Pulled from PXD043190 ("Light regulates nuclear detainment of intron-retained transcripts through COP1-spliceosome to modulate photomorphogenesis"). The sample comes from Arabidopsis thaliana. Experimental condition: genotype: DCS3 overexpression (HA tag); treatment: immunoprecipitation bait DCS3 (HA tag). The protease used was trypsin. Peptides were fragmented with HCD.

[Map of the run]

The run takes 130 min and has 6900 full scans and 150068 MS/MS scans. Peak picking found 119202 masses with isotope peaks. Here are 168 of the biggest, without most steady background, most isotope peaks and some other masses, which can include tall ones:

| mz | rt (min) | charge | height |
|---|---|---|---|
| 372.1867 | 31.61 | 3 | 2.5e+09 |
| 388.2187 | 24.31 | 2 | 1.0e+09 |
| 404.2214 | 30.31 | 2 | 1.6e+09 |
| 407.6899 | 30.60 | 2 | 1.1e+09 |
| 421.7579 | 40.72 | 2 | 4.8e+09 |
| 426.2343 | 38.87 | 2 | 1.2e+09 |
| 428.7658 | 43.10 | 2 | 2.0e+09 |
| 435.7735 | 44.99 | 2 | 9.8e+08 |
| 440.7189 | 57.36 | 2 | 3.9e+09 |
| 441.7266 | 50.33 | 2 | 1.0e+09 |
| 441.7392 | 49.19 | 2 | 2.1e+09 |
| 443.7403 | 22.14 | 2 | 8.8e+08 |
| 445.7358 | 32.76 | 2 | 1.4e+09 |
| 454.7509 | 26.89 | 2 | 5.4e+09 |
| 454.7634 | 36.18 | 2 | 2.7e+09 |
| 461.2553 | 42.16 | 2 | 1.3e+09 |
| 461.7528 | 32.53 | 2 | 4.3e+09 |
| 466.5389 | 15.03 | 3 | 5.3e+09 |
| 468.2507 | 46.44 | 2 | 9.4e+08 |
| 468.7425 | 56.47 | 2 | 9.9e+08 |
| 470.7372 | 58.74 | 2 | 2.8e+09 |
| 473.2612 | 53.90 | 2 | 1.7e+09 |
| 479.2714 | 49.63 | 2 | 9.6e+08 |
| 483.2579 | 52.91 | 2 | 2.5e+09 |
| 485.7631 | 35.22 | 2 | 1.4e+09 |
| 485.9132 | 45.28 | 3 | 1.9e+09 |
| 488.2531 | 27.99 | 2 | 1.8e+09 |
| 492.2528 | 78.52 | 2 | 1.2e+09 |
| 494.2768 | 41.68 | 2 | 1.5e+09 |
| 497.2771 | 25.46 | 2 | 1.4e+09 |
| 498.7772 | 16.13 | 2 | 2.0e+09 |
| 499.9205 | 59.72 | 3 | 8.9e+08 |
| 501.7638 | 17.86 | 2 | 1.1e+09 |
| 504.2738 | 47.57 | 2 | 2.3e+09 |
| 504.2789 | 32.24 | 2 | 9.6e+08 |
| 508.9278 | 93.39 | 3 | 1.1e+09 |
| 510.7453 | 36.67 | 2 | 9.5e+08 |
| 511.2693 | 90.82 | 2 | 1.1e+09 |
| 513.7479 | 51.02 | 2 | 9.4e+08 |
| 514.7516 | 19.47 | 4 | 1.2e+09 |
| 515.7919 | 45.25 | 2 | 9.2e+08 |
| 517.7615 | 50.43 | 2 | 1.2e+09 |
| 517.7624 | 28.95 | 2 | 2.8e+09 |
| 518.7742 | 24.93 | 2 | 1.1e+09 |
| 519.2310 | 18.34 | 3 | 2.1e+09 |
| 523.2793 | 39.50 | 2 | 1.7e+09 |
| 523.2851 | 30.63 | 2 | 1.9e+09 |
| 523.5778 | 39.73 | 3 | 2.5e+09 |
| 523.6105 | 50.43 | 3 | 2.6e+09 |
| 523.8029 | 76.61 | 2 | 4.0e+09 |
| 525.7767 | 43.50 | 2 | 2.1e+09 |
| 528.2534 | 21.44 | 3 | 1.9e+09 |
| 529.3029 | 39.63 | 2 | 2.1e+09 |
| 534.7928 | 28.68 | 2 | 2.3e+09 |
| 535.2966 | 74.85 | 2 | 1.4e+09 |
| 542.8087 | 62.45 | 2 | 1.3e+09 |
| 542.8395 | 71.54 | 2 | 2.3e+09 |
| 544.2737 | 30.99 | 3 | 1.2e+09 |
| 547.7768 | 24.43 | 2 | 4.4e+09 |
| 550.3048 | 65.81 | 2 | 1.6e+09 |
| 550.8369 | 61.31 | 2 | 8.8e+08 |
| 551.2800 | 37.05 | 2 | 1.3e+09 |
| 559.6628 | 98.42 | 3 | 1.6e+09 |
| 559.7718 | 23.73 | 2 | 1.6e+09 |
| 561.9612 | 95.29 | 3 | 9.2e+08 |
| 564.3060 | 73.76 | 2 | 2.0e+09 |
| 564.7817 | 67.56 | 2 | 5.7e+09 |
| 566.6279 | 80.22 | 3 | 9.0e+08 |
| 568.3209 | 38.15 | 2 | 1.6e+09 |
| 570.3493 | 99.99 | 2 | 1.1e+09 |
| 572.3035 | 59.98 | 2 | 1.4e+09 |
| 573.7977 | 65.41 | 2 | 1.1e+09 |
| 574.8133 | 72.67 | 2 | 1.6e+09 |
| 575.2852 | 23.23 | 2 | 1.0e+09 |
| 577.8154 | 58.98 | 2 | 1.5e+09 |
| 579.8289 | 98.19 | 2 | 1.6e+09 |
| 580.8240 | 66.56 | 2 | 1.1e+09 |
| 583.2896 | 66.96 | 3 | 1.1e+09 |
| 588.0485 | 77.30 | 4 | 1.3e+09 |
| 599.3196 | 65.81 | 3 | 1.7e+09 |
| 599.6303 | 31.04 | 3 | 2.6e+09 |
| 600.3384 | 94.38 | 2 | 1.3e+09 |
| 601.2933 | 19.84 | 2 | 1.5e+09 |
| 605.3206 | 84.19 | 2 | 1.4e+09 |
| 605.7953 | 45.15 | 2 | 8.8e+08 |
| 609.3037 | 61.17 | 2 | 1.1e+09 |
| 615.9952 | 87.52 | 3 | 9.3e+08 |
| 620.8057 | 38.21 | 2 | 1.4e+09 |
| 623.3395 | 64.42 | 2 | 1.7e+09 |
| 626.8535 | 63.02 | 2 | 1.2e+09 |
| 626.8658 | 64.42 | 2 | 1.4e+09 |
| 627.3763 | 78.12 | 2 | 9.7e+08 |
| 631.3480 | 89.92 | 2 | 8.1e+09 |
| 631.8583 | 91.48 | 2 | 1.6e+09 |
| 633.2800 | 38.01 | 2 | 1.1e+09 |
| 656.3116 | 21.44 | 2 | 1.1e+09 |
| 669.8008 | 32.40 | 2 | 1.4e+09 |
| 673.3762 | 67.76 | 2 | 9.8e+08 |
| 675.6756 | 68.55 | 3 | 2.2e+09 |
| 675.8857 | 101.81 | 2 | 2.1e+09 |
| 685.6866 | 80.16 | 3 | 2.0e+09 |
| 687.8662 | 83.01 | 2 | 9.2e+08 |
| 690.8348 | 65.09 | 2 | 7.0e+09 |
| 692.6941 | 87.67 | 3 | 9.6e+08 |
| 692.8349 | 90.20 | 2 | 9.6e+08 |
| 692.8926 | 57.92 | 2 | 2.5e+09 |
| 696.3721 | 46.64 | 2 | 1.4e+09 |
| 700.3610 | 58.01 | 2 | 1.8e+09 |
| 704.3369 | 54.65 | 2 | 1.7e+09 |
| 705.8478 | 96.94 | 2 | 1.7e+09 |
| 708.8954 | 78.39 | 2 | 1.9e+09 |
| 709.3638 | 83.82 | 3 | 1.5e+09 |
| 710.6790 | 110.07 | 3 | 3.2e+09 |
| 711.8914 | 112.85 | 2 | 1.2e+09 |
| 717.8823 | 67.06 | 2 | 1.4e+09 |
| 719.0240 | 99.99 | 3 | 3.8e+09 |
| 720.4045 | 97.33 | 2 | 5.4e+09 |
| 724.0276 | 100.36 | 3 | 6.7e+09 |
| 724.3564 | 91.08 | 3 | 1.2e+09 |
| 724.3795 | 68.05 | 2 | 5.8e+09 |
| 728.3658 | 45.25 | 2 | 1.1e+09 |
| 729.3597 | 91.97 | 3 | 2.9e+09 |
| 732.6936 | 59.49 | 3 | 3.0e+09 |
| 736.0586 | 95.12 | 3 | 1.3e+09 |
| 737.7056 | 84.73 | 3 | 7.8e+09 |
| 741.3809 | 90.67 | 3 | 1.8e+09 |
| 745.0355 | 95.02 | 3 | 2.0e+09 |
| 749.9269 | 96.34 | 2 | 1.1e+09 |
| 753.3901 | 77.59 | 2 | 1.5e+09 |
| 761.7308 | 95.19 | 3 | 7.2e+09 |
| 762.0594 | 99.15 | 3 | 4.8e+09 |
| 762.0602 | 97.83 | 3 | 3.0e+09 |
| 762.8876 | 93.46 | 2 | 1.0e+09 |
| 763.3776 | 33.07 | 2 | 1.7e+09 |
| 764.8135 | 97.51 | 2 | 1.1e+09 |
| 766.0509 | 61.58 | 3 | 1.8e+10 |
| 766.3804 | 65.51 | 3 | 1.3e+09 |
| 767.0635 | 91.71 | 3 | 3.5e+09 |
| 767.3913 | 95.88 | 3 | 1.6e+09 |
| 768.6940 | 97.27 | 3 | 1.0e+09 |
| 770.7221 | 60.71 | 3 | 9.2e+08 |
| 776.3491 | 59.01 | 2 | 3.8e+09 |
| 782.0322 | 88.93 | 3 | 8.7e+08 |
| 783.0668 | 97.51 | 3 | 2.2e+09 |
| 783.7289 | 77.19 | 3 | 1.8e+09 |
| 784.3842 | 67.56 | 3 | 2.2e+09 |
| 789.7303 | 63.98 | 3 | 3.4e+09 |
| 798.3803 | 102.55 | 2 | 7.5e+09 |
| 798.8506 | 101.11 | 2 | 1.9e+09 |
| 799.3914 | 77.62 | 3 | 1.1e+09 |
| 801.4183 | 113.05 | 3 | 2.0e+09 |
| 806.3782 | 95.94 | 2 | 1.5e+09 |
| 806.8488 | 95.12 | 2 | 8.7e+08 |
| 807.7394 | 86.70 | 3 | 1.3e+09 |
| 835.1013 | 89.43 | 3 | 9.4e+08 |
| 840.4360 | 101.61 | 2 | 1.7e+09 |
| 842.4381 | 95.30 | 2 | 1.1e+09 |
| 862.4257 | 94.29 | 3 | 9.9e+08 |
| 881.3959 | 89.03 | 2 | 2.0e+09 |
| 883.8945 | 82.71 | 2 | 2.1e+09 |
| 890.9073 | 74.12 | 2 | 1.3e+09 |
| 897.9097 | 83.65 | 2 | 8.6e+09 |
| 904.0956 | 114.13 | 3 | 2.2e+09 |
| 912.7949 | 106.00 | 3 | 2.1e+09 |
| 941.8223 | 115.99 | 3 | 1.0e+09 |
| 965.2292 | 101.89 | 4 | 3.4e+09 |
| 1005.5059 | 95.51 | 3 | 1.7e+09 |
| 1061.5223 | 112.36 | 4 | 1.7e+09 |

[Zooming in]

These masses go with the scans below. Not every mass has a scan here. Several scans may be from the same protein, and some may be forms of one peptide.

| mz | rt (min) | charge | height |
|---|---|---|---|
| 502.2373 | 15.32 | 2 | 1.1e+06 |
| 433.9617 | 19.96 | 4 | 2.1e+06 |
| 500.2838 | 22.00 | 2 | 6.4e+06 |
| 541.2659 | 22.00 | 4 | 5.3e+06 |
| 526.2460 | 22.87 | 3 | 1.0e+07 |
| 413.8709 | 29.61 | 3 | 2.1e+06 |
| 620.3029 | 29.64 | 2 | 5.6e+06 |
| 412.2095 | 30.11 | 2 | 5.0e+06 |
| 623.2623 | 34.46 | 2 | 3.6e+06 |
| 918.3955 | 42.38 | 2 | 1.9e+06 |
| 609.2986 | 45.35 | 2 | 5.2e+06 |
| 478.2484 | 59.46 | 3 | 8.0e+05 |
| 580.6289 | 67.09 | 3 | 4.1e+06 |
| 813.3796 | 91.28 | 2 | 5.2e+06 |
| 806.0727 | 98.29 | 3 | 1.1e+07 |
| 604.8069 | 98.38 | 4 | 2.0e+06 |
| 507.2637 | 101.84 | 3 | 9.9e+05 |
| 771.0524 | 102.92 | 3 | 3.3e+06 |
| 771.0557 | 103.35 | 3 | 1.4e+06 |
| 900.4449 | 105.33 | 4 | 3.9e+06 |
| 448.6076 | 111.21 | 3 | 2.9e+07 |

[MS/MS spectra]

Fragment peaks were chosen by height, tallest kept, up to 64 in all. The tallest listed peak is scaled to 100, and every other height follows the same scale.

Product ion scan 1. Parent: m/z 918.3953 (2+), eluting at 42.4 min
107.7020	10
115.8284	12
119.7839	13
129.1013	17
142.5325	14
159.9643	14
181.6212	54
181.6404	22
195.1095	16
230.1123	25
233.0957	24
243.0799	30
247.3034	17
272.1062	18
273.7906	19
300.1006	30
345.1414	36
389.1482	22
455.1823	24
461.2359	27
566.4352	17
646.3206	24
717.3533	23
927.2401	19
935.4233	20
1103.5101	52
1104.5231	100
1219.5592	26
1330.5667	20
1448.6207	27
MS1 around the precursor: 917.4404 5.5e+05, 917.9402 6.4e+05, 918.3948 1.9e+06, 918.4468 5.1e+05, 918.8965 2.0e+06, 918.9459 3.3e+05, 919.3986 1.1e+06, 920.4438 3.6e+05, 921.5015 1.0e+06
Putative IDs:
1. EMGATQDPASMAANQEGK | probable
Peak labels: 461.24 [y4], 646.32 [y6], 717.35 [y7], 935.42 [y9], 1103.51 [y11], 389.15 [b4], 129.10 [y1-H2O], 243.08 [b2-H2O], 300.10 [b3-H2O], 233.10 [a2], 230.11 [int(GAT)], 345.14 [int(TQD)]

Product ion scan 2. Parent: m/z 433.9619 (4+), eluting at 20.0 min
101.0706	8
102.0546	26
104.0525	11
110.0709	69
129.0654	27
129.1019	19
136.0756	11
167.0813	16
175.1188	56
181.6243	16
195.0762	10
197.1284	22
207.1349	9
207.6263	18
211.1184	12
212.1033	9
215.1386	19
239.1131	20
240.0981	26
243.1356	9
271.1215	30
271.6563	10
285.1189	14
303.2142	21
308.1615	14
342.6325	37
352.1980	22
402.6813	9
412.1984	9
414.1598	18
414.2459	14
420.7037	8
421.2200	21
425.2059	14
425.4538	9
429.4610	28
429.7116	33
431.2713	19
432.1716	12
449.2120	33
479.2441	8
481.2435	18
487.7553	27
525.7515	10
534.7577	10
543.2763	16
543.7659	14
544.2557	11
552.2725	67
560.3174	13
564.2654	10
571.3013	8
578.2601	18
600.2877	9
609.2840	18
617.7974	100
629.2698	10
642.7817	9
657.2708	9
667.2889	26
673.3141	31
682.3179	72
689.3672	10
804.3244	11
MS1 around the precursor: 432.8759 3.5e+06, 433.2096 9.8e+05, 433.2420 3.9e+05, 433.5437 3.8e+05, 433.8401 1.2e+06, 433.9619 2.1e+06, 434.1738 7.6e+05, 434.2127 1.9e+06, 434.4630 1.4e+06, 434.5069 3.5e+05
Putative IDs:
1. QQLEMEREEEQKR | secure
Peak labels: 175.12 [y1], 303.21 [y2], 431.27 [y3], 560.32 [y4], 689.37 [y5], 487.76 [y7(2+)], 552.27 [y8(2+)], 617.80 [y9(2+)], 412.20 [y9(3+)], 682.32 [y10(2+)], 414.25 [y3-NH3], 207.63 [y3-NH3(2+)], 271.66 [y4-H2O(2+)], 479.24 [y7-NH3(2+)], 543.28 [y8-H2O(2+)], 543.77 [y8-NH3(2+)], 609.28 [y9-NH3(2+)], 673.31 [y10-H2O(2+)], 239.11 [b2-H2O], 240.10 [b2-NH3], 352.20 [b3-H2O], 481.24 [b4-H2O], 449.21 [b7-H2O(2+)], 578.26 [b9-H2O(2+)], 642.78 [b10-H2O(2+)], 101.07 [a1], 429.46 [precursor-H2O(4+)], 429.71 [precursor-NH3(4+)], 215.14 [int(LE-CO)], 243.14 [int(LE)], 102.05 [immonium E], 104.05 [immonium M]

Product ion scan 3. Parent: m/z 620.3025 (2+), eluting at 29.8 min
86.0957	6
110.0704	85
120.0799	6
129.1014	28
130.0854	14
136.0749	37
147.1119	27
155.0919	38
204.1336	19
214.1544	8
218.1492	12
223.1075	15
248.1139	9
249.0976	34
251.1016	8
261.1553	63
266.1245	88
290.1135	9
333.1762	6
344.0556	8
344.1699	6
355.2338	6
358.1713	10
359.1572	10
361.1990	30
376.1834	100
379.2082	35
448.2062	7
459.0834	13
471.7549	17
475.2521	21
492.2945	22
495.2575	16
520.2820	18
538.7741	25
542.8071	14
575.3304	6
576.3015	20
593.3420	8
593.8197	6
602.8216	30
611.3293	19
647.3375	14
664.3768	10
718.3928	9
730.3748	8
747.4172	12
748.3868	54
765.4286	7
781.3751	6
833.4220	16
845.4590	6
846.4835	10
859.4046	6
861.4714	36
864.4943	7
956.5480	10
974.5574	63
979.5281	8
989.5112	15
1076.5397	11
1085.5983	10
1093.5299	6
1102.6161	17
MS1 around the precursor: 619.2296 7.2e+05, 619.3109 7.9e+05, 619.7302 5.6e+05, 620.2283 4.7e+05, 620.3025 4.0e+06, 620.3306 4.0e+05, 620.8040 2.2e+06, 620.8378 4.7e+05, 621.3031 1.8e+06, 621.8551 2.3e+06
Putative IDs:
1. YSGVDHSYLAK | secure
Peak labels: 147.11 [y1], 218.15 [y2], 718.39 [y6], 833.42 [y7], 989.51 [y9], 495.26 [y9(2+)], 1076.54 [y10], 538.77 [y10(2+)], 251.10 [b2], 129.10 [y1-H2O], 130.09 [y1-NH3], 290.11 [b3-H2O], 223.11 [a2], 359.16 [int(SGVD)], 86.10 [immonium L/I], 110.07 [immonium H], 136.07 [immonium Y]

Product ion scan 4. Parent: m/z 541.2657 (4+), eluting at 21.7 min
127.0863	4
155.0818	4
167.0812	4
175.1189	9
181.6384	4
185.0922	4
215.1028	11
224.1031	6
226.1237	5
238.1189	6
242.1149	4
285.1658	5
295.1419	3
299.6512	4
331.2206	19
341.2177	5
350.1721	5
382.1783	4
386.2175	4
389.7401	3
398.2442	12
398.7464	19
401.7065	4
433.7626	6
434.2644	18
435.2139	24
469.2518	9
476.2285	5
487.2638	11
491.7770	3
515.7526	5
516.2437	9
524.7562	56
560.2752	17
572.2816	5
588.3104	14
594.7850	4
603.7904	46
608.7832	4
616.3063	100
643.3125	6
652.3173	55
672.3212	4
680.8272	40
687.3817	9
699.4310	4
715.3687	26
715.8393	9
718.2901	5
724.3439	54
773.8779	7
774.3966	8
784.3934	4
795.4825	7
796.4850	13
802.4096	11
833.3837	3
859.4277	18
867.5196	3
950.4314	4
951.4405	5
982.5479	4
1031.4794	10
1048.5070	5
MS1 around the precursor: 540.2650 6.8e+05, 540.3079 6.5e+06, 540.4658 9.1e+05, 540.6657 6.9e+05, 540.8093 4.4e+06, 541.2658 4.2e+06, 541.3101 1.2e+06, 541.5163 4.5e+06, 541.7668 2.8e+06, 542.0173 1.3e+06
Putative IDs:
1. RQTTEVSGPSAPTSSETDRR | secure
Peak labels: 175.12 [y1], 331.22 [y2], 476.23 [y8(2+)], 1048.51 [y9], 524.76 [y9(2+)], 350.17 [y9(3+)], 560.28 [y10(2+)], 603.79 [y11(2+)], 652.32 [y12(2+)], 435.21 [y12(3+)], 680.83 [y13(2+)], 724.34 [y14(2+)], 773.88 [y15(2+)], 285.17 [b2], 386.22 [b3], 487.26 [b4], 616.31 [b5], 715.37 [b6], 802.41 [b7], 401.71 [b7(2+)], 859.43 [b8], 833.38 [y7-NH3], 1031.48 [y9-NH3], 515.75 [y9-H2O(2+)], 594.79 [y11-H2O(2+)], 643.31 [y12-H2O(2+)], 672.32 [y13-NH3(2+)], 469.25 [b4-H2O], 299.65 [b5-H2O(2+)], 784.39 [b7-H2O], 588.31 [a5], 687.38 [a6], 127.09 [int(GP-CO)], 155.08 [int(GP)], 167.08 [int(PS-H2O)], 185.09 [int(PS)], 224.10 [int(SGP-H2O)], 242.11 [int(SGP)]

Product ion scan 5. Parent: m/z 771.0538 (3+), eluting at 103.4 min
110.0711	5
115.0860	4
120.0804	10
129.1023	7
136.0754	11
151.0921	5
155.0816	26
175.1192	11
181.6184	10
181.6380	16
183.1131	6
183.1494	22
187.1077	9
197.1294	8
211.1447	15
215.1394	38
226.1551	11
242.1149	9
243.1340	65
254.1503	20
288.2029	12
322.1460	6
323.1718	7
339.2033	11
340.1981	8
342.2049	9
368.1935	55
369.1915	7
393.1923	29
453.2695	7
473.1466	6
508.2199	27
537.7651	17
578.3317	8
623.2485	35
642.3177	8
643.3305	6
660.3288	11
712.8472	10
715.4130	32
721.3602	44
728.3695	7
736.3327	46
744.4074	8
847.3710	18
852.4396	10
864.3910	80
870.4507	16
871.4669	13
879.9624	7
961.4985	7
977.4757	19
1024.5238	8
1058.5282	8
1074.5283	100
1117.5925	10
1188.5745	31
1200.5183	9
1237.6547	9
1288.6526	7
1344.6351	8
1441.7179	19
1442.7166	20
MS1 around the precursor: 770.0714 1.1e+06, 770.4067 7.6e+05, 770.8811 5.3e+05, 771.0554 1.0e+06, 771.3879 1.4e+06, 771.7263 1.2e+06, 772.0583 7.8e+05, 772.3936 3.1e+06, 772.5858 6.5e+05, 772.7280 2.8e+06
Putative IDs:
1. LEVSSGSPLPGVNPLQLDDSMR | secure
Peak labels: 175.12 [y1], 393.19 [y3], 508.22 [y4], 623.25 [y5], 736.33 [y6], 864.39 [y7], 977.48 [y8], 1074.53 [y9], 537.77 [y9(2+)], 1188.57 [y10], 1441.72 [y13], 721.36 [y13(2+)], 243.13 [b2], 342.20 [b3], 660.33 [b7], 870.45 [b9], 1024.52 [b11], 1237.65 [b13], 847.37 [y7-NH3], 712.85 [y13-NH3(2+)], 642.32 [b7-H2O], 852.44 [b9-H2O], 215.14 [a2], 155.08 [int(PG)], 183.15 [int(PL-CO)], 187.11 [int(VS)], 211.14 [int(PL)], 242.11 [int(GSP)], 254.15 [int(PGV)], 339.20 [int(PLQ)], 368.19 [int(PGVN)], 578.33 [int(PLPGVN)], 1442.72 [y13+i]

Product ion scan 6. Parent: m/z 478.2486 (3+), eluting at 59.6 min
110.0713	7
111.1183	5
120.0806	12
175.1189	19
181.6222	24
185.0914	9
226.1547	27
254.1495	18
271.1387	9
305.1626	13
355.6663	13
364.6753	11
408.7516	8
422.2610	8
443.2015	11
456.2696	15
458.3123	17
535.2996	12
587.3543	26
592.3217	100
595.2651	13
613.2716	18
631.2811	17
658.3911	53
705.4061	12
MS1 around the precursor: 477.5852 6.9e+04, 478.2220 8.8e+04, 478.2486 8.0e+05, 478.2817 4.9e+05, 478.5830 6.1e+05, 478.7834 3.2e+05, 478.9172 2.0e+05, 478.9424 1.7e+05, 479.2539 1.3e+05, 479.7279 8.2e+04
Putative IDs:
1. FSHATSPIGNVFR | secure
Peak labels: 175.12 [y1], 535.30 [y4], 592.32 [y5], 705.41 [y6], 443.20 [b4], 631.28 [b6], 364.68 [b7(2+)], 305.16 [y2-NH3], 613.27 [b6-H2O], 355.67 [b7-H2O(2+)], 185.09 [int(SP)], 271.14 [int(GNV)], 110.07 [immonium H], 120.08 [immonium F]

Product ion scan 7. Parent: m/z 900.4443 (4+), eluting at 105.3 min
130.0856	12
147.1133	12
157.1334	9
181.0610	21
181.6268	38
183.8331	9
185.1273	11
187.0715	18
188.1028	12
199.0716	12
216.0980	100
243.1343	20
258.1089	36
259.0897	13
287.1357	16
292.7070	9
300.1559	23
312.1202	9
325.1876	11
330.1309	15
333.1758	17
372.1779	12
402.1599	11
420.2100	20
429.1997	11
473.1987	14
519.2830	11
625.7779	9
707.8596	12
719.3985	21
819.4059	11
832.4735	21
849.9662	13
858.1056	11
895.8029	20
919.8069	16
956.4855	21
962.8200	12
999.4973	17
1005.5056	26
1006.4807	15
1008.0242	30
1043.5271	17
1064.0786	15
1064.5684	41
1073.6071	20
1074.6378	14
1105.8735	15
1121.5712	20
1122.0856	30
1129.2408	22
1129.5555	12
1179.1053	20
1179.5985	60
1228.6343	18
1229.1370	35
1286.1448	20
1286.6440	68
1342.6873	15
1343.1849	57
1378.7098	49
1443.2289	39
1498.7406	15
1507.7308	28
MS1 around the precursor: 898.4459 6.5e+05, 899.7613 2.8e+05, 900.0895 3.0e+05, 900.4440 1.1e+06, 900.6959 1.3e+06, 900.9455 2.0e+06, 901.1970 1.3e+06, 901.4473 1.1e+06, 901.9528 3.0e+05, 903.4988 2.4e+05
Putative IDs:
1. SQADALEEALDVDDLEADRKPEDLQLSIVSGEK | secure
Peak labels: 147.11 [y1], 333.18 [y3], 420.21 [y4], 519.28 [y5], 719.40 [y7], 832.47 [y8], 1073.61 [y10], 849.97 [y15(2+)], 1064.08 [y19(2+)], 1121.57 [y20(2+)], 1179.11 [y21(2+)], 1228.63 [y22(2+)], 819.41 [y22(3+)], 1286.14 [y23(2+)], 1342.69 [y24(2+)], 216.10 [b2], 287.14 [b3], 402.16 [b4], 473.20 [b5], 130.09 [y1-NH3], 1498.74 [y27-NH3(2+)], 199.07 [b2-NH3], 188.10 [a2], 258.11 [int(ADA)], 300.16 [int(DAL)], 312.12 [int(EEA-H2O)], 330.13 [int(EEA)], 372.18 [int(LEE)], 429.20 [int(DALE)], 1229.14 [y22(2+)+i]

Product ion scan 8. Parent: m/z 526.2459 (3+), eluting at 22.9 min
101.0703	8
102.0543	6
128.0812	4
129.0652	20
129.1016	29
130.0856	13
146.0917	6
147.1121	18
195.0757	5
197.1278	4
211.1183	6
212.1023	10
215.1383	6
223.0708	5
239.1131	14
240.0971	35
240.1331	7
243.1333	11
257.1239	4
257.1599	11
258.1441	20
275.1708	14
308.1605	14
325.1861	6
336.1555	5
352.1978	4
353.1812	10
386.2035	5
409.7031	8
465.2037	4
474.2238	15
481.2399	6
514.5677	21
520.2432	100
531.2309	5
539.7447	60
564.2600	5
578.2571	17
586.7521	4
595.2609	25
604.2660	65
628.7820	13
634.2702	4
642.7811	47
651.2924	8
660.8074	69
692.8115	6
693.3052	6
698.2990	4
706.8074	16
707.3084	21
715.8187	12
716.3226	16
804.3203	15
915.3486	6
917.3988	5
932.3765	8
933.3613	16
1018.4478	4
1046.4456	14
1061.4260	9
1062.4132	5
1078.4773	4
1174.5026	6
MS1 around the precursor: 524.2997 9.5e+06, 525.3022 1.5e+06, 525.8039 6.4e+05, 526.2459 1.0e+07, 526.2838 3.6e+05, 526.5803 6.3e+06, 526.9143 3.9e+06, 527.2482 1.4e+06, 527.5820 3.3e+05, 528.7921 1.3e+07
Against scan 2, the neutral mass is about 156.10 Da lighter. Shifted by that mass, divided by the ion's charge: scan 2's y2 to 147.11 (y1 here), y3 to 275.17 (y2 here), y7(2+) to 409.70 (y6(2+) here), y8(2+) to 474.22 (y7(2+) here), y9(2+) to 539.74 (y8(2+) here).
Putative IDs:
1. QQLEMEREEEQK | secure
Peak labels: 147.11 [y1], 275.17 [y2], 409.70 [y6(2+)], 474.22 [y7(2+)], 1078.48 [y8], 539.74 [y8(2+)], 604.27 [y9(2+)], 660.81 [y10(2+)], 257.12 [b2], 715.82 [b11(2+)], 129.10 [y1-H2O], 130.09 [y1-NH3], 257.16 [y2-H2O], 258.14 [y2-NH3], 386.20 [y3-H2O], 531.23 [y8-NH3(2+)], 595.26 [y9-H2O(2+)], 716.32 [y11-NH3(2+)], 239.11 [b2-H2O], 240.10 [b2-NH3], 352.20 [b3-H2O], 353.18 [b3-NH3], 481.24 [b4-H2O], 578.26 [b9-H2O(2+)], 642.78 [b10-H2O(2+)], 706.81 [b11-H2O(2+)], 101.07 [a1], 520.24 [precursor-H2O(3+)], 215.14 [int(LE-CO)], 243.13 [int(LE)], 102.05 [immonium E], 707.31 [b11-H2O(2+)+i]

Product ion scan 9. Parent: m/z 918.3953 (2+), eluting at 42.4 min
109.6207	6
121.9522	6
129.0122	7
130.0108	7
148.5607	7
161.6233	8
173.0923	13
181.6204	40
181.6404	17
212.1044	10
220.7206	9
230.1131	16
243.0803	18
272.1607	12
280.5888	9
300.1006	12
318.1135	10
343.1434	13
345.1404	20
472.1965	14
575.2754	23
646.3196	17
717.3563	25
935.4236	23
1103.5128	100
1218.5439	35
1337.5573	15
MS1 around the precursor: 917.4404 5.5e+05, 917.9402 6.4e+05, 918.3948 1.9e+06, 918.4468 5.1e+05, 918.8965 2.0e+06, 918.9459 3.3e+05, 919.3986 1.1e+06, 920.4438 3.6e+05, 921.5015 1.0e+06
Same precursor as scan 1 and at about the same time. Recurring here: scan 1's y6, y7, y9 and y11.
Putative IDs:
1. EMGATQDPASMAANQEGK | probable
Peak labels: 575.28 [y5], 646.32 [y6], 717.36 [y7], 935.42 [y9], 1103.51 [y11], 1218.54 [y12], 318.11 [b3], 243.08 [b2-H2O], 300.10 [b3-H2O], 173.09 [int(AT)], 212.10 [int(TQ-H2O)], 230.11 [int(TQ)], 345.14 [int(TQD)]

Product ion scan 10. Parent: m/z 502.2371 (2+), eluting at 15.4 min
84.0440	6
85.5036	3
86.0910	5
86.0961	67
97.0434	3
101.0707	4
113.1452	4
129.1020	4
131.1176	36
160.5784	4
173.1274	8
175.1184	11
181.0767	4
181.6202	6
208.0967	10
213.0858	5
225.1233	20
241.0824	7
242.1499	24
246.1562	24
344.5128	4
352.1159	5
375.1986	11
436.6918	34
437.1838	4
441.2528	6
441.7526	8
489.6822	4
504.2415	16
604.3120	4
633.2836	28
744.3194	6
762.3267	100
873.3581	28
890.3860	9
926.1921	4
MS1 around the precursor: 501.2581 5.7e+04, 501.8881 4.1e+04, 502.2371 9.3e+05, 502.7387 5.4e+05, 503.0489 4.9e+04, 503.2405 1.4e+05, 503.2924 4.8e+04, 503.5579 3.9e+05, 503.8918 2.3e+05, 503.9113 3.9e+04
Putative IDs:
1. LQEEEEAR | secure
Peak labels: 175.12 [y1], 246.16 [y2], 375.20 [y3], 504.24 [y4], 633.28 [y5], 762.33 [y6], 890.39 [y7], 242.15 [b2], 744.32 [y6-H2O], 873.36 [y7-NH3], 436.69 [y7-H2O(2+)], 437.18 [y7-NH3(2+)], 225.12 [b2-NH3], 84.04 [immonium E-H2O], 86.10 [immonium L/I], 101.07 [immonium Q]

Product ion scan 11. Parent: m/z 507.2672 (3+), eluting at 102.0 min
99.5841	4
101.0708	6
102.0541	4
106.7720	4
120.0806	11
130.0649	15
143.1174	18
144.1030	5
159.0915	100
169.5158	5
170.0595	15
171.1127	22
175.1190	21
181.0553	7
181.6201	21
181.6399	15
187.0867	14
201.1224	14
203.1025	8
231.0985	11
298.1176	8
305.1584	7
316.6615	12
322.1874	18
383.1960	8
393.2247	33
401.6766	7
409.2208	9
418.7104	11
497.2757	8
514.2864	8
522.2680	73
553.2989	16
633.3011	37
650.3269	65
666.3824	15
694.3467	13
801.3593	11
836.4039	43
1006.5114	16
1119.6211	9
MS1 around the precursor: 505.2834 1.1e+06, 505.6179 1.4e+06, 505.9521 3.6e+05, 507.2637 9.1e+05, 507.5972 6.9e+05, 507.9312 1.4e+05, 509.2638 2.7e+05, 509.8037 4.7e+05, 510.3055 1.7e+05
Putative IDs:
1. VATELGLWQEAFR | secure
Peak labels: 175.12 [y1], 322.19 [y2], 393.22 [y3], 522.27 [y4], 650.33 [y5], 836.40 [y6], 418.71 [y6(2+)], 1006.51 [y8], 171.11 [b2], 514.29 [b5], 305.16 [y2-NH3], 633.30 [y5-NH3], 316.66 [y5-H2O(2+)], 383.20 [b4-H2O], 553.30 [b6-H2O], 666.38 [b7-H2O], 143.12 [a2], 203.10 [int(TE-CO)], 231.10 [int(TE)], 101.07 [immonium Q], 102.05 [immonium E], 120.08 [immonium F], 159.09 [immonium W]

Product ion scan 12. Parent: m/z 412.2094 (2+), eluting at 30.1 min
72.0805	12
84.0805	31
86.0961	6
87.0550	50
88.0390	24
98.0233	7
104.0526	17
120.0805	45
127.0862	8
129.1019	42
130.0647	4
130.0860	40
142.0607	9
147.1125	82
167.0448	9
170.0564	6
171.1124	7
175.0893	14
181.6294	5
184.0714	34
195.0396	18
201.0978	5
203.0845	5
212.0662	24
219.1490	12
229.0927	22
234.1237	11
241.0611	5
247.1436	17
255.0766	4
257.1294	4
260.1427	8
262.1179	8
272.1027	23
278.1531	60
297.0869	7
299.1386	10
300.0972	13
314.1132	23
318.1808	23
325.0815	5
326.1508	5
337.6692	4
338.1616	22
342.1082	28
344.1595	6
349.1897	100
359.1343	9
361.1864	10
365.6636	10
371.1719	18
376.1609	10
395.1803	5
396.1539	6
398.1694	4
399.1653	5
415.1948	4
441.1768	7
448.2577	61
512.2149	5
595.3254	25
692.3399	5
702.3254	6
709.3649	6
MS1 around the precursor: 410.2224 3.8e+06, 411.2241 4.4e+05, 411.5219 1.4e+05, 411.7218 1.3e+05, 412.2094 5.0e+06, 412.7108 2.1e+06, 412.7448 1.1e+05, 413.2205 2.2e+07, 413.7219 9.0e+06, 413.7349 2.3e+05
Putative IDs:
1. NNFVAMK | secure
Peak labels: 147.11 [y1], 278.15 [y2], 349.19 [y3], 448.26 [y4], 595.33 [y5], 709.36 [y6], 229.09 [b2], 376.16 [b3], 129.10 [y1-H2O], 130.09 [y1-NH3], 260.14 [y2-H2O], 692.34 [y6-NH3], 212.07 [b2-NH3], 359.13 [b3-NH3], 87.06 [a1], 201.10 [a2], 171.11 [int(VA)], 175.09 [int(AM-CO)], 203.08 [int(AM)], 219.15 [int(FV-CO)], 234.12 [int(NF-CO)], 247.14 [int(FV)], 262.12 [int(NF)], 318.18 [int(FVA)], 361.19 [int(NFV)], 72.08 [immonium V], 84.08 [immonium K-NH3], 104.05 [immonium M], 120.08 [immonium F]

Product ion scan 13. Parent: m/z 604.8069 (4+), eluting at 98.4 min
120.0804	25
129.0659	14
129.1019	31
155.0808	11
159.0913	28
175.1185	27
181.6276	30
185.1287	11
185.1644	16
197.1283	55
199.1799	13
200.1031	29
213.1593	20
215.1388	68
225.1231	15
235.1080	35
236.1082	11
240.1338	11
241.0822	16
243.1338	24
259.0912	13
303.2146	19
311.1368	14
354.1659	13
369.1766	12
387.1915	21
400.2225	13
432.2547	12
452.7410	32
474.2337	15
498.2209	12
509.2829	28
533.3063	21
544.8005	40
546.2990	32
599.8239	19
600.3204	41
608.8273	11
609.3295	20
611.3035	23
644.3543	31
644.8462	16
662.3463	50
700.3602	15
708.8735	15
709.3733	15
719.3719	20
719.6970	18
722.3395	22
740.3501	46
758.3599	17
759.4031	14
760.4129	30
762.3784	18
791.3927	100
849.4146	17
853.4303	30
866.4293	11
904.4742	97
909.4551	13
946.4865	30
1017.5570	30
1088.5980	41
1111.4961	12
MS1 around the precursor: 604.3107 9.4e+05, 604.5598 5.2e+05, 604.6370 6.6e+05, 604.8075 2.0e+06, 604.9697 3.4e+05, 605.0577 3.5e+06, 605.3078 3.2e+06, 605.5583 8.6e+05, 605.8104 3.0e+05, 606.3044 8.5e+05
Putative IDs:
1. EIEEKELEEAQALLEETEKR | secure
Peak labels: 175.12 [y1], 303.21 [y2], 432.25 [y3], 533.31 [y4], 662.35 [y5], 791.39 [y6], 904.47 [y7], 452.74 [y7(2+)], 1017.56 [y8], 509.28 [y8(2+)], 1088.60 [y9], 544.80 [y9(2+)], 608.83 [y10(2+)], 644.35 [y11(2+)], 708.87 [y12(2+)], 243.13 [b2], 758.36 [b6], 387.19 [y6-H2O(2+)], 599.82 [y10-H2O(2+)], 600.32 [y10-NH3(2+)], 700.36 [y12-NH3(2+)], 225.12 [b2-H2O], 354.17 [b3-H2O], 611.30 [b5-H2O], 740.35 [b6-H2O], 853.43 [b7-H2O], 215.14 [a2], 185.13 [int(AL)], 200.10 [int(AQ)], 241.08 [int(EE-H2O)], 259.09 [int(EE)], 709.37 [y12(2+)+i]

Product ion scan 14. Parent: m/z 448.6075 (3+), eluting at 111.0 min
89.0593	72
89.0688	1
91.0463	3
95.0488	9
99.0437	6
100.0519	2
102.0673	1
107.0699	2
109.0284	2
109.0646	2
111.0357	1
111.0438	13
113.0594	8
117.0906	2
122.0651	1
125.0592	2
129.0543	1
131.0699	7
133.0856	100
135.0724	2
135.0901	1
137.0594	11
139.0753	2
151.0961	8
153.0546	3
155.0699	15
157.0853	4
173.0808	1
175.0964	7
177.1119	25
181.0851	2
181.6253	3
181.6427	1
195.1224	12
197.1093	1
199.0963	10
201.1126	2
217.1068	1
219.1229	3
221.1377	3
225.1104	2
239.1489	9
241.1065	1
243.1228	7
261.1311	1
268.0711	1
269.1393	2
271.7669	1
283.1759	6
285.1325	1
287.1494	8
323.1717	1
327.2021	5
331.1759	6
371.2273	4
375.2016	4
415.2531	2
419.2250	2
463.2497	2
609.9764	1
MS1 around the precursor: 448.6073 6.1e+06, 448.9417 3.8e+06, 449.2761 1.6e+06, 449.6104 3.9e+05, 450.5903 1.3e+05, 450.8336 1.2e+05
Putative IDs: unidentified

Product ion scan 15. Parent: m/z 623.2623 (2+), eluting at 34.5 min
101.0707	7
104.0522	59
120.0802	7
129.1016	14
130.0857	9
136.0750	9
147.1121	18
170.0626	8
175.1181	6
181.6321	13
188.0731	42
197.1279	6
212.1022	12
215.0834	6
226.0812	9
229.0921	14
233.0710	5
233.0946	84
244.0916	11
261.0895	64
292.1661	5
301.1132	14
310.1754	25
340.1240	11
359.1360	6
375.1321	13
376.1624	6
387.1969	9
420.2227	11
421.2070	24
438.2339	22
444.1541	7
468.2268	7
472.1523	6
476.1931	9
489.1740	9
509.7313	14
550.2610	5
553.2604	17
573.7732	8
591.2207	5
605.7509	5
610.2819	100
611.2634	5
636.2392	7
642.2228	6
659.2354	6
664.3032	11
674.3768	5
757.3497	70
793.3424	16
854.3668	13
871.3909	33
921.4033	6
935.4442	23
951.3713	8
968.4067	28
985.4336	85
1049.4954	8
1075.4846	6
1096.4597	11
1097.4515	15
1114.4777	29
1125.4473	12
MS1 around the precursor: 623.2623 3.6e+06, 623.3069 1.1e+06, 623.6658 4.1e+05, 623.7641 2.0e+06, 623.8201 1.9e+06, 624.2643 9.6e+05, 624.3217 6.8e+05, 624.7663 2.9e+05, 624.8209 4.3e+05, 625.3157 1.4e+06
Putative IDs:
1. MENNFGDQYK | secure
Peak labels: 147.11 [y1], 310.18 [y2], 438.23 [y3], 553.26 [y4], 610.28 [y5], 757.35 [y6], 871.39 [y7], 985.43 [y8], 1114.48 [y9], 261.09 [b2], 375.13 [b3], 489.17 [b4], 636.24 [b5], 129.10 [y1-H2O], 130.09 [y1-NH3], 292.17 [y2-H2O], 420.22 [y3-H2O], 421.21 [y3-NH3], 854.37 [y7-NH3], 968.41 [y8-NH3], 1096.46 [y9-H2O], 1097.45 [y9-NH3], 472.15 [b4-NH3], 233.09 [a2], 226.08 [int(EN-H2O)], 229.09 [int(NN)], 244.09 [int(EN)], 301.11 [int(GDQ)], 376.16 [int(NNF)], 101.07 [immonium Q], 104.05 [immonium M], 120.08 [immonium F], 136.08 [immonium Y]

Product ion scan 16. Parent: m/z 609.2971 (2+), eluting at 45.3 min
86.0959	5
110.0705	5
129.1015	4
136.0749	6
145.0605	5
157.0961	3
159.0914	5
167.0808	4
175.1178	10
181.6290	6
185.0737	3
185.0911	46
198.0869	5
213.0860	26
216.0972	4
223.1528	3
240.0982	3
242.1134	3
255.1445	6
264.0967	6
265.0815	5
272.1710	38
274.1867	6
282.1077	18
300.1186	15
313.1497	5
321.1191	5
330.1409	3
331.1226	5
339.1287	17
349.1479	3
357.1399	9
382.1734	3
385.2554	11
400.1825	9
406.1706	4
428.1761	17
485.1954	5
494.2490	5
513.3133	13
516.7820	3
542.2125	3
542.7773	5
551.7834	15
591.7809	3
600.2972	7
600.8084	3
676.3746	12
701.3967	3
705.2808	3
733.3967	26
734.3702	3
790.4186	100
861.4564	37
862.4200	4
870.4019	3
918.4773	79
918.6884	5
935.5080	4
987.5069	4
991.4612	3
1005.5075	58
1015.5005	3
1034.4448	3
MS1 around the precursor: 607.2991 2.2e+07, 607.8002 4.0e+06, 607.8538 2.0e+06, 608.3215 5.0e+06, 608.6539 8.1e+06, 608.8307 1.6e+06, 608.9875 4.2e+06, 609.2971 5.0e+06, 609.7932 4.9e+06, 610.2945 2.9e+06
Putative IDs:
1. DPSGAGGYQIPR | secure
Peak labels: 175.12 [y1], 272.17 [y2], 385.26 [y3], 513.31 [y4], 676.37 [y5], 733.40 [y6], 790.42 [y7], 861.46 [y8], 918.48 [y9], 1005.51 [y10], 551.78 [y11(2+)], 213.09 [b2], 300.12 [b3], 357.14 [b4], 428.18 [b5], 485.20 [b6], 705.28 [b8], 255.14 [y2-NH3], 494.25 [y10-H2O(2+)], 542.78 [y11-H2O(2+)], 282.11 [b3-H2O], 339.13 [b4-H2O], 185.09 [a2], 400.18 [a5], 600.30 [precursor-H2O(2+)], 145.06 [int(SG)], 198.09 [int(SGA-H2O)], 216.10 [int(SGA)], 242.11 [int(PSG)], 313.15 [int(PSGA)], 349.15 [int(GYQ)], 406.17 [int(GGYQ)], 86.10 [immonium L/I], 136.07 [immonium Y]

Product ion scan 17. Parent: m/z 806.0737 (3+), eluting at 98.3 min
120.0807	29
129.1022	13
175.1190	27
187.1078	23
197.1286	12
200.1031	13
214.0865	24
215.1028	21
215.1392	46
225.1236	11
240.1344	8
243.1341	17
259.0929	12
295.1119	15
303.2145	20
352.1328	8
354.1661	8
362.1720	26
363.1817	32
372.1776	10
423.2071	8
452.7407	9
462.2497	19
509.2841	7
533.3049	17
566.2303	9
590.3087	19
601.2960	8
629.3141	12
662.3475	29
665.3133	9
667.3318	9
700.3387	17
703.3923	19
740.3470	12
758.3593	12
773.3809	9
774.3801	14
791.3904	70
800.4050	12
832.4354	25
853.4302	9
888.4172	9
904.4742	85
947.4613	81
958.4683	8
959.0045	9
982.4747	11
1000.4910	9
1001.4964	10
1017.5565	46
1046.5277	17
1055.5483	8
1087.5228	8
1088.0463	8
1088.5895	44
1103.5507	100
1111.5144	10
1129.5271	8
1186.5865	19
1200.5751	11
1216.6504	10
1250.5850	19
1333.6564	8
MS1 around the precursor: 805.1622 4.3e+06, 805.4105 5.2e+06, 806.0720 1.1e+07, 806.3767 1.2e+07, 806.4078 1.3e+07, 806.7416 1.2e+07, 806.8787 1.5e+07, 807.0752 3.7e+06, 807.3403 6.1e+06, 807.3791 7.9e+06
Same neutral mass as scan 13, at another charge and at about the same time. The peaks in common include that scan's y4, y5, y6, y7, y7(2+), y8, y8(2+) and y9.
Putative IDs:
1. EIEEKELEEAQALLEETEKR | secure
Peak labels: 175.12 [y1], 303.21 [y2], 533.30 [y4], 662.35 [y5], 791.39 [y6], 904.47 [y7], 452.74 [y7(2+)], 1017.56 [y8], 509.28 [y8(2+)], 1088.59 [y9], 1216.65 [y10], 243.13 [b2], 372.18 [b3], 629.31 [b5], 758.36 [b6], 1000.49 [b8], 1129.53 [b9], 1200.58 [b10], 700.34 [b12(2+)], 225.12 [b2-H2O], 354.17 [b3-H2O], 740.35 [b6-H2O], 853.43 [b7-H2O], 982.47 [b8-H2O], 1111.51 [b9-H2O], 215.14 [a2], 800.41 [precursor-NH3(3+)], 200.10 [int(AQ)], 259.09 [int(EE)], 1001.50 [b8+i]

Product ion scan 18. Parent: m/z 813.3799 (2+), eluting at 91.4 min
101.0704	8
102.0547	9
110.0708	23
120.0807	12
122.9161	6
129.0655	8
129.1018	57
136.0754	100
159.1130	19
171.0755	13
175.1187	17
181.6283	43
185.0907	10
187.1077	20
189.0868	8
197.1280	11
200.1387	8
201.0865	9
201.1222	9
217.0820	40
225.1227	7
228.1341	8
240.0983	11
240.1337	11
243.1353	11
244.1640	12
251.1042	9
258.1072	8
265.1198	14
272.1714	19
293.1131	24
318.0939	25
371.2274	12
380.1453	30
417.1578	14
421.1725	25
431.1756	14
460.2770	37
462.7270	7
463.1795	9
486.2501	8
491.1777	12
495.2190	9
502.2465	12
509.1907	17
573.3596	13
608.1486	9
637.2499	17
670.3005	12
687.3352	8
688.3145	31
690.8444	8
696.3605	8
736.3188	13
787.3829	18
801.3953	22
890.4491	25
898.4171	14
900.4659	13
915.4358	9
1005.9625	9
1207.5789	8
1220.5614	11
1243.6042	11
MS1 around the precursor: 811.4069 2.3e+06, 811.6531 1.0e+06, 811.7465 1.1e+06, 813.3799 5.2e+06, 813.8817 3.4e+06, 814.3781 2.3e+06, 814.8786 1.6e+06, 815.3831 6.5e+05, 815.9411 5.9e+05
Putative IDs:
1. TDYEQVSDDIKELA | secure
Peak labels: 460.28 [y4], 573.36 [y5], 890.45 [y8], 217.08 [b2], 380.15 [b3], 509.19 [b4], 637.25 [b5], 736.32 [b6], 486.25 [y9-H2O(2+)], 491.18 [b4-H2O], 189.09 [a2], 318.09 [int(SDD)], 371.23 [int(IKE)], 421.17 [int(YEQ)], 431.18 [int(SDDI)], 101.07 [immonium Q], 102.05 [immonium E], 136.08 [immonium Y]

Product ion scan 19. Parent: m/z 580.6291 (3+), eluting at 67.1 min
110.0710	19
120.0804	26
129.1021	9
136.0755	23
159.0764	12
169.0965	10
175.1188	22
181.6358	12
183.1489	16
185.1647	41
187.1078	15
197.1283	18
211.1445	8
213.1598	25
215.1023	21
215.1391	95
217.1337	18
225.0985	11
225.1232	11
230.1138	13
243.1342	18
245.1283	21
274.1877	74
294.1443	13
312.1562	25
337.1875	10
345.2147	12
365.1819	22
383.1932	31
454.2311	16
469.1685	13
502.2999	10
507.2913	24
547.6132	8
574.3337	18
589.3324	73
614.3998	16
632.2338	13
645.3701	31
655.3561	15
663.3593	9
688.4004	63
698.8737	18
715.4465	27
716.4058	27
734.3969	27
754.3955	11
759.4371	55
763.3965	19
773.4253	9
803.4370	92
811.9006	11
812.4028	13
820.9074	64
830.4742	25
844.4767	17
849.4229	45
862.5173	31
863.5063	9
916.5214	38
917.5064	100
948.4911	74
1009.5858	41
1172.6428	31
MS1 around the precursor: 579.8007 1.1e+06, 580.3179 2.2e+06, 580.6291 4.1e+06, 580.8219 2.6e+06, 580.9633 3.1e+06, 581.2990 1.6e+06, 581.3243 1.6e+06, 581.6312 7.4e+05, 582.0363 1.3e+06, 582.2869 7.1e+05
Putative IDs:
1. VDESHYFFTLRPTK | secure
Peak labels: 345.21 [y3], 614.40 [y5], 715.45 [y6], 862.52 [y7], 1009.59 [y8], 1172.64 [y9], 655.36 [y10(2+)], 698.87 [y11(2+)], 763.40 [y12(2+)], 820.91 [y13(2+)], 215.10 [b2], 129.10 [y1-H2O], 754.40 [y12-H2O(2+)], 811.90 [y13-H2O(2+)], 812.40 [y13-NH3(2+)], 187.11 [a2], 469.17 [int(DESH)], 110.07 [immonium H], 120.08 [immonium F], 136.08 [immonium Y]

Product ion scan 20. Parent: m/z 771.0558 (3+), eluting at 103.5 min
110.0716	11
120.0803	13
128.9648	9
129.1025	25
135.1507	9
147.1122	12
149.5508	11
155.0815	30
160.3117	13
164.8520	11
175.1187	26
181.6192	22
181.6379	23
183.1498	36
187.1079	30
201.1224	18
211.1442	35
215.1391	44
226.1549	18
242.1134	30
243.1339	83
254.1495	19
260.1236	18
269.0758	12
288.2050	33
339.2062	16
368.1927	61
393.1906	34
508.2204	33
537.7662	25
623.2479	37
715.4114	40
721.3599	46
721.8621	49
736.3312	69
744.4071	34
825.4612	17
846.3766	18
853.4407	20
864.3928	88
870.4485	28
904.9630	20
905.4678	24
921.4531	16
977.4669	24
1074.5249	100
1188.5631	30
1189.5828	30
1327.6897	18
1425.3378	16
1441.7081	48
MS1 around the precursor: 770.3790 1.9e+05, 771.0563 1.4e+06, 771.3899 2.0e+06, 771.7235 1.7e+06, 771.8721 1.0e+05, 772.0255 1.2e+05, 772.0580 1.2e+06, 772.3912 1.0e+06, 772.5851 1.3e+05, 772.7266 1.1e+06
Same precursor as scan 5 and at about the same time. Shared peaks include scan 5's y6, y7, y8, y9, y9(2+), y10, y13 and y13(2+).
Putative IDs:
1. LEVSSGSPLPGVNPLQLDDSMR | secure
Peak labels: 175.12 [y1], 393.19 [y3], 508.22 [y4], 623.25 [y5], 736.33 [y6], 864.39 [y7], 977.47 [y8], 1074.52 [y9], 537.77 [y9(2+)], 1188.56 [y10], 1441.71 [y13], 721.36 [y13(2+)], 243.13 [b2], 870.45 [b9], 846.38 [y7-H2O], 215.14 [a2], 155.08 [int(PG)], 183.15 [int(PL-CO)], 187.11 [int(VS)], 211.14 [int(PL)], 242.11 [int(GSP)], 254.15 [int(PGV)], 368.19 [int(PGVN)], 721.86 [y13(2+)+i]

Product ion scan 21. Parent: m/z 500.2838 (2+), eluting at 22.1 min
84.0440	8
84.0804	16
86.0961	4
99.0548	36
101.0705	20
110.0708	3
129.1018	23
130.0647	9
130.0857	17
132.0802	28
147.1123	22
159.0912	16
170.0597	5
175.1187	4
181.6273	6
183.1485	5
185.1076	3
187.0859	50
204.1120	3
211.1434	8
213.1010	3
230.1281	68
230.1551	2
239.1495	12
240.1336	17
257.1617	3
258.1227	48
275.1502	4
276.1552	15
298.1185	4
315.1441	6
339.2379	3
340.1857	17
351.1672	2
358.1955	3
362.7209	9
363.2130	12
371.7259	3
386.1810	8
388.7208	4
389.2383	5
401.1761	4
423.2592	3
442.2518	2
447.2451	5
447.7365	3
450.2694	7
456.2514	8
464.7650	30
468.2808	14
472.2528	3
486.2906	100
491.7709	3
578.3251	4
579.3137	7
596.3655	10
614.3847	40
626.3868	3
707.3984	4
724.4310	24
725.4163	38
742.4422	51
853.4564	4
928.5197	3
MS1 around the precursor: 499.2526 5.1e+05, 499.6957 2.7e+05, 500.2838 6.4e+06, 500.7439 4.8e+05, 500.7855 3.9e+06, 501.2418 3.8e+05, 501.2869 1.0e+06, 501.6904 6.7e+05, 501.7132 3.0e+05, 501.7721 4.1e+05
Putative IDs:
1. AWQKPLEK | secure
Peak labels: 147.11 [y1], 276.16 [y2], 389.24 [y3], 486.29 [y4], 614.38 [y5], 742.44 [y6], 371.73 [y6(2+)], 928.52 [y7], 464.77 [y7(2+)], 258.12 [b2], 386.18 [b3], 853.46 [b7], 129.10 [y1-H2O], 130.09 [y1-NH3], 468.28 [y4-H2O], 724.43 [y6-H2O], 725.42 [y6-NH3], 362.72 [y6-H2O(2+)], 363.21 [y6-NH3(2+)], 456.25 [y7-NH3(2+)], 230.13 [a2], 491.77 [precursor-NH3(2+)], 183.15 [int(PL-CO)], 211.14 [int(PL)], 257.16 [int(QK)], 315.14 [int(WQ)], 339.24 [int(KPL)], 340.19 [int(PLE)], 84.04 [immonium E-H2O], 84.08 [immonium K-NH3], 86.10 [immonium L/I], 101.07 [immonium Q], 159.09 [immonium W]

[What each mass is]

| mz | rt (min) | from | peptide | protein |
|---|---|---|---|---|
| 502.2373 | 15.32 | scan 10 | LQEEEEAR | TIF3A1 |
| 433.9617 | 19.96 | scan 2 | QQLEMEREEEQKR | TIF3A1 |
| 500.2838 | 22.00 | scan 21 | AWQKPLEK | TIF3A1 |
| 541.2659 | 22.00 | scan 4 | RQTTEVSGPSAPTSSETDRR | TIF3A1 |
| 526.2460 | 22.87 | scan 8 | QQLEMEREEEQK | TIF3A1 |
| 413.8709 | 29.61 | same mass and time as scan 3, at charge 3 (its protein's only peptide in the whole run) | YSGVDHSYLAK | AAPT1 (or a close relative) (rests on one peptide) |
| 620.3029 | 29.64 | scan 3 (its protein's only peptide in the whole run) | YSGVDHSYLAK | AAPT1 (or a close relative) (rests on one peptide) |
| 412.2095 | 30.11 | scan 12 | NNFVAMK | TIF3A1 |
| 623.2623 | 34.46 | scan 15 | MENNFGDQYK | EGY2 |
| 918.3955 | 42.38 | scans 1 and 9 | EMGATQDPASMAANQEGK | PABN3 |
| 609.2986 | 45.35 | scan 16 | DPSGAGGYQIPR | ECR |
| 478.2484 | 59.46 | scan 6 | FSHATSPIGNVFR | ECR |
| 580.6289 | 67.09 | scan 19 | VDESHYFFTLRPTK | ERD7 |
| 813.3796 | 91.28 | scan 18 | TDYEQVSDDIKELA | At5g08180 |
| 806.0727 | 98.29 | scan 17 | EIEEKELEEAQALLEETEKR | TIF3A1 |
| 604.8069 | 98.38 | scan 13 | EIEEKELEEAQALLEETEKR | TIF3A1 |
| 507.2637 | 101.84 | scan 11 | VATELGLWQEAFR | TIF3A1 |
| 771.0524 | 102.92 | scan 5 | LEVSSGSPLPGVNPLQLDDSMR | a variant or close relative of EGY2 |
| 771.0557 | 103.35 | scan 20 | LEVSSGSPLPGVNPLQLDDSMR | a variant or close relative of EGY2 |
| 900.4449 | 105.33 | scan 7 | SQADALEEALDVDDLEADRKPEDLQLSIVSGEK | TIF3A1 |
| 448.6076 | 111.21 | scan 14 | not assigned | - |

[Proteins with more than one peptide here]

- Scans 2, 4, 7, 8, 10, 11, 12, 13, 17 and 21: 9 peptides of Eukaryotic translation initiation factor 3 subunit A (TIF3A1, Q9LD55). These scans cover residues 41-48, 105-137, 240-252, 492-498, 581-593, 623-642, 807-814 and 902-921 of its 987 residues.
- Scans 5, 15 and 20: 2 peptides of Probable zinc metalloprotease EGY2, chloroplastic (EGY2, Q9FFK3) or of its close relatives.
- Scans 6 and 16: 2 peptides of Very-long-chain enoyl-CoA reductase (ECR, Q9M2U2). These scans cover residues 155-167 and 222-233 of its 310 residues.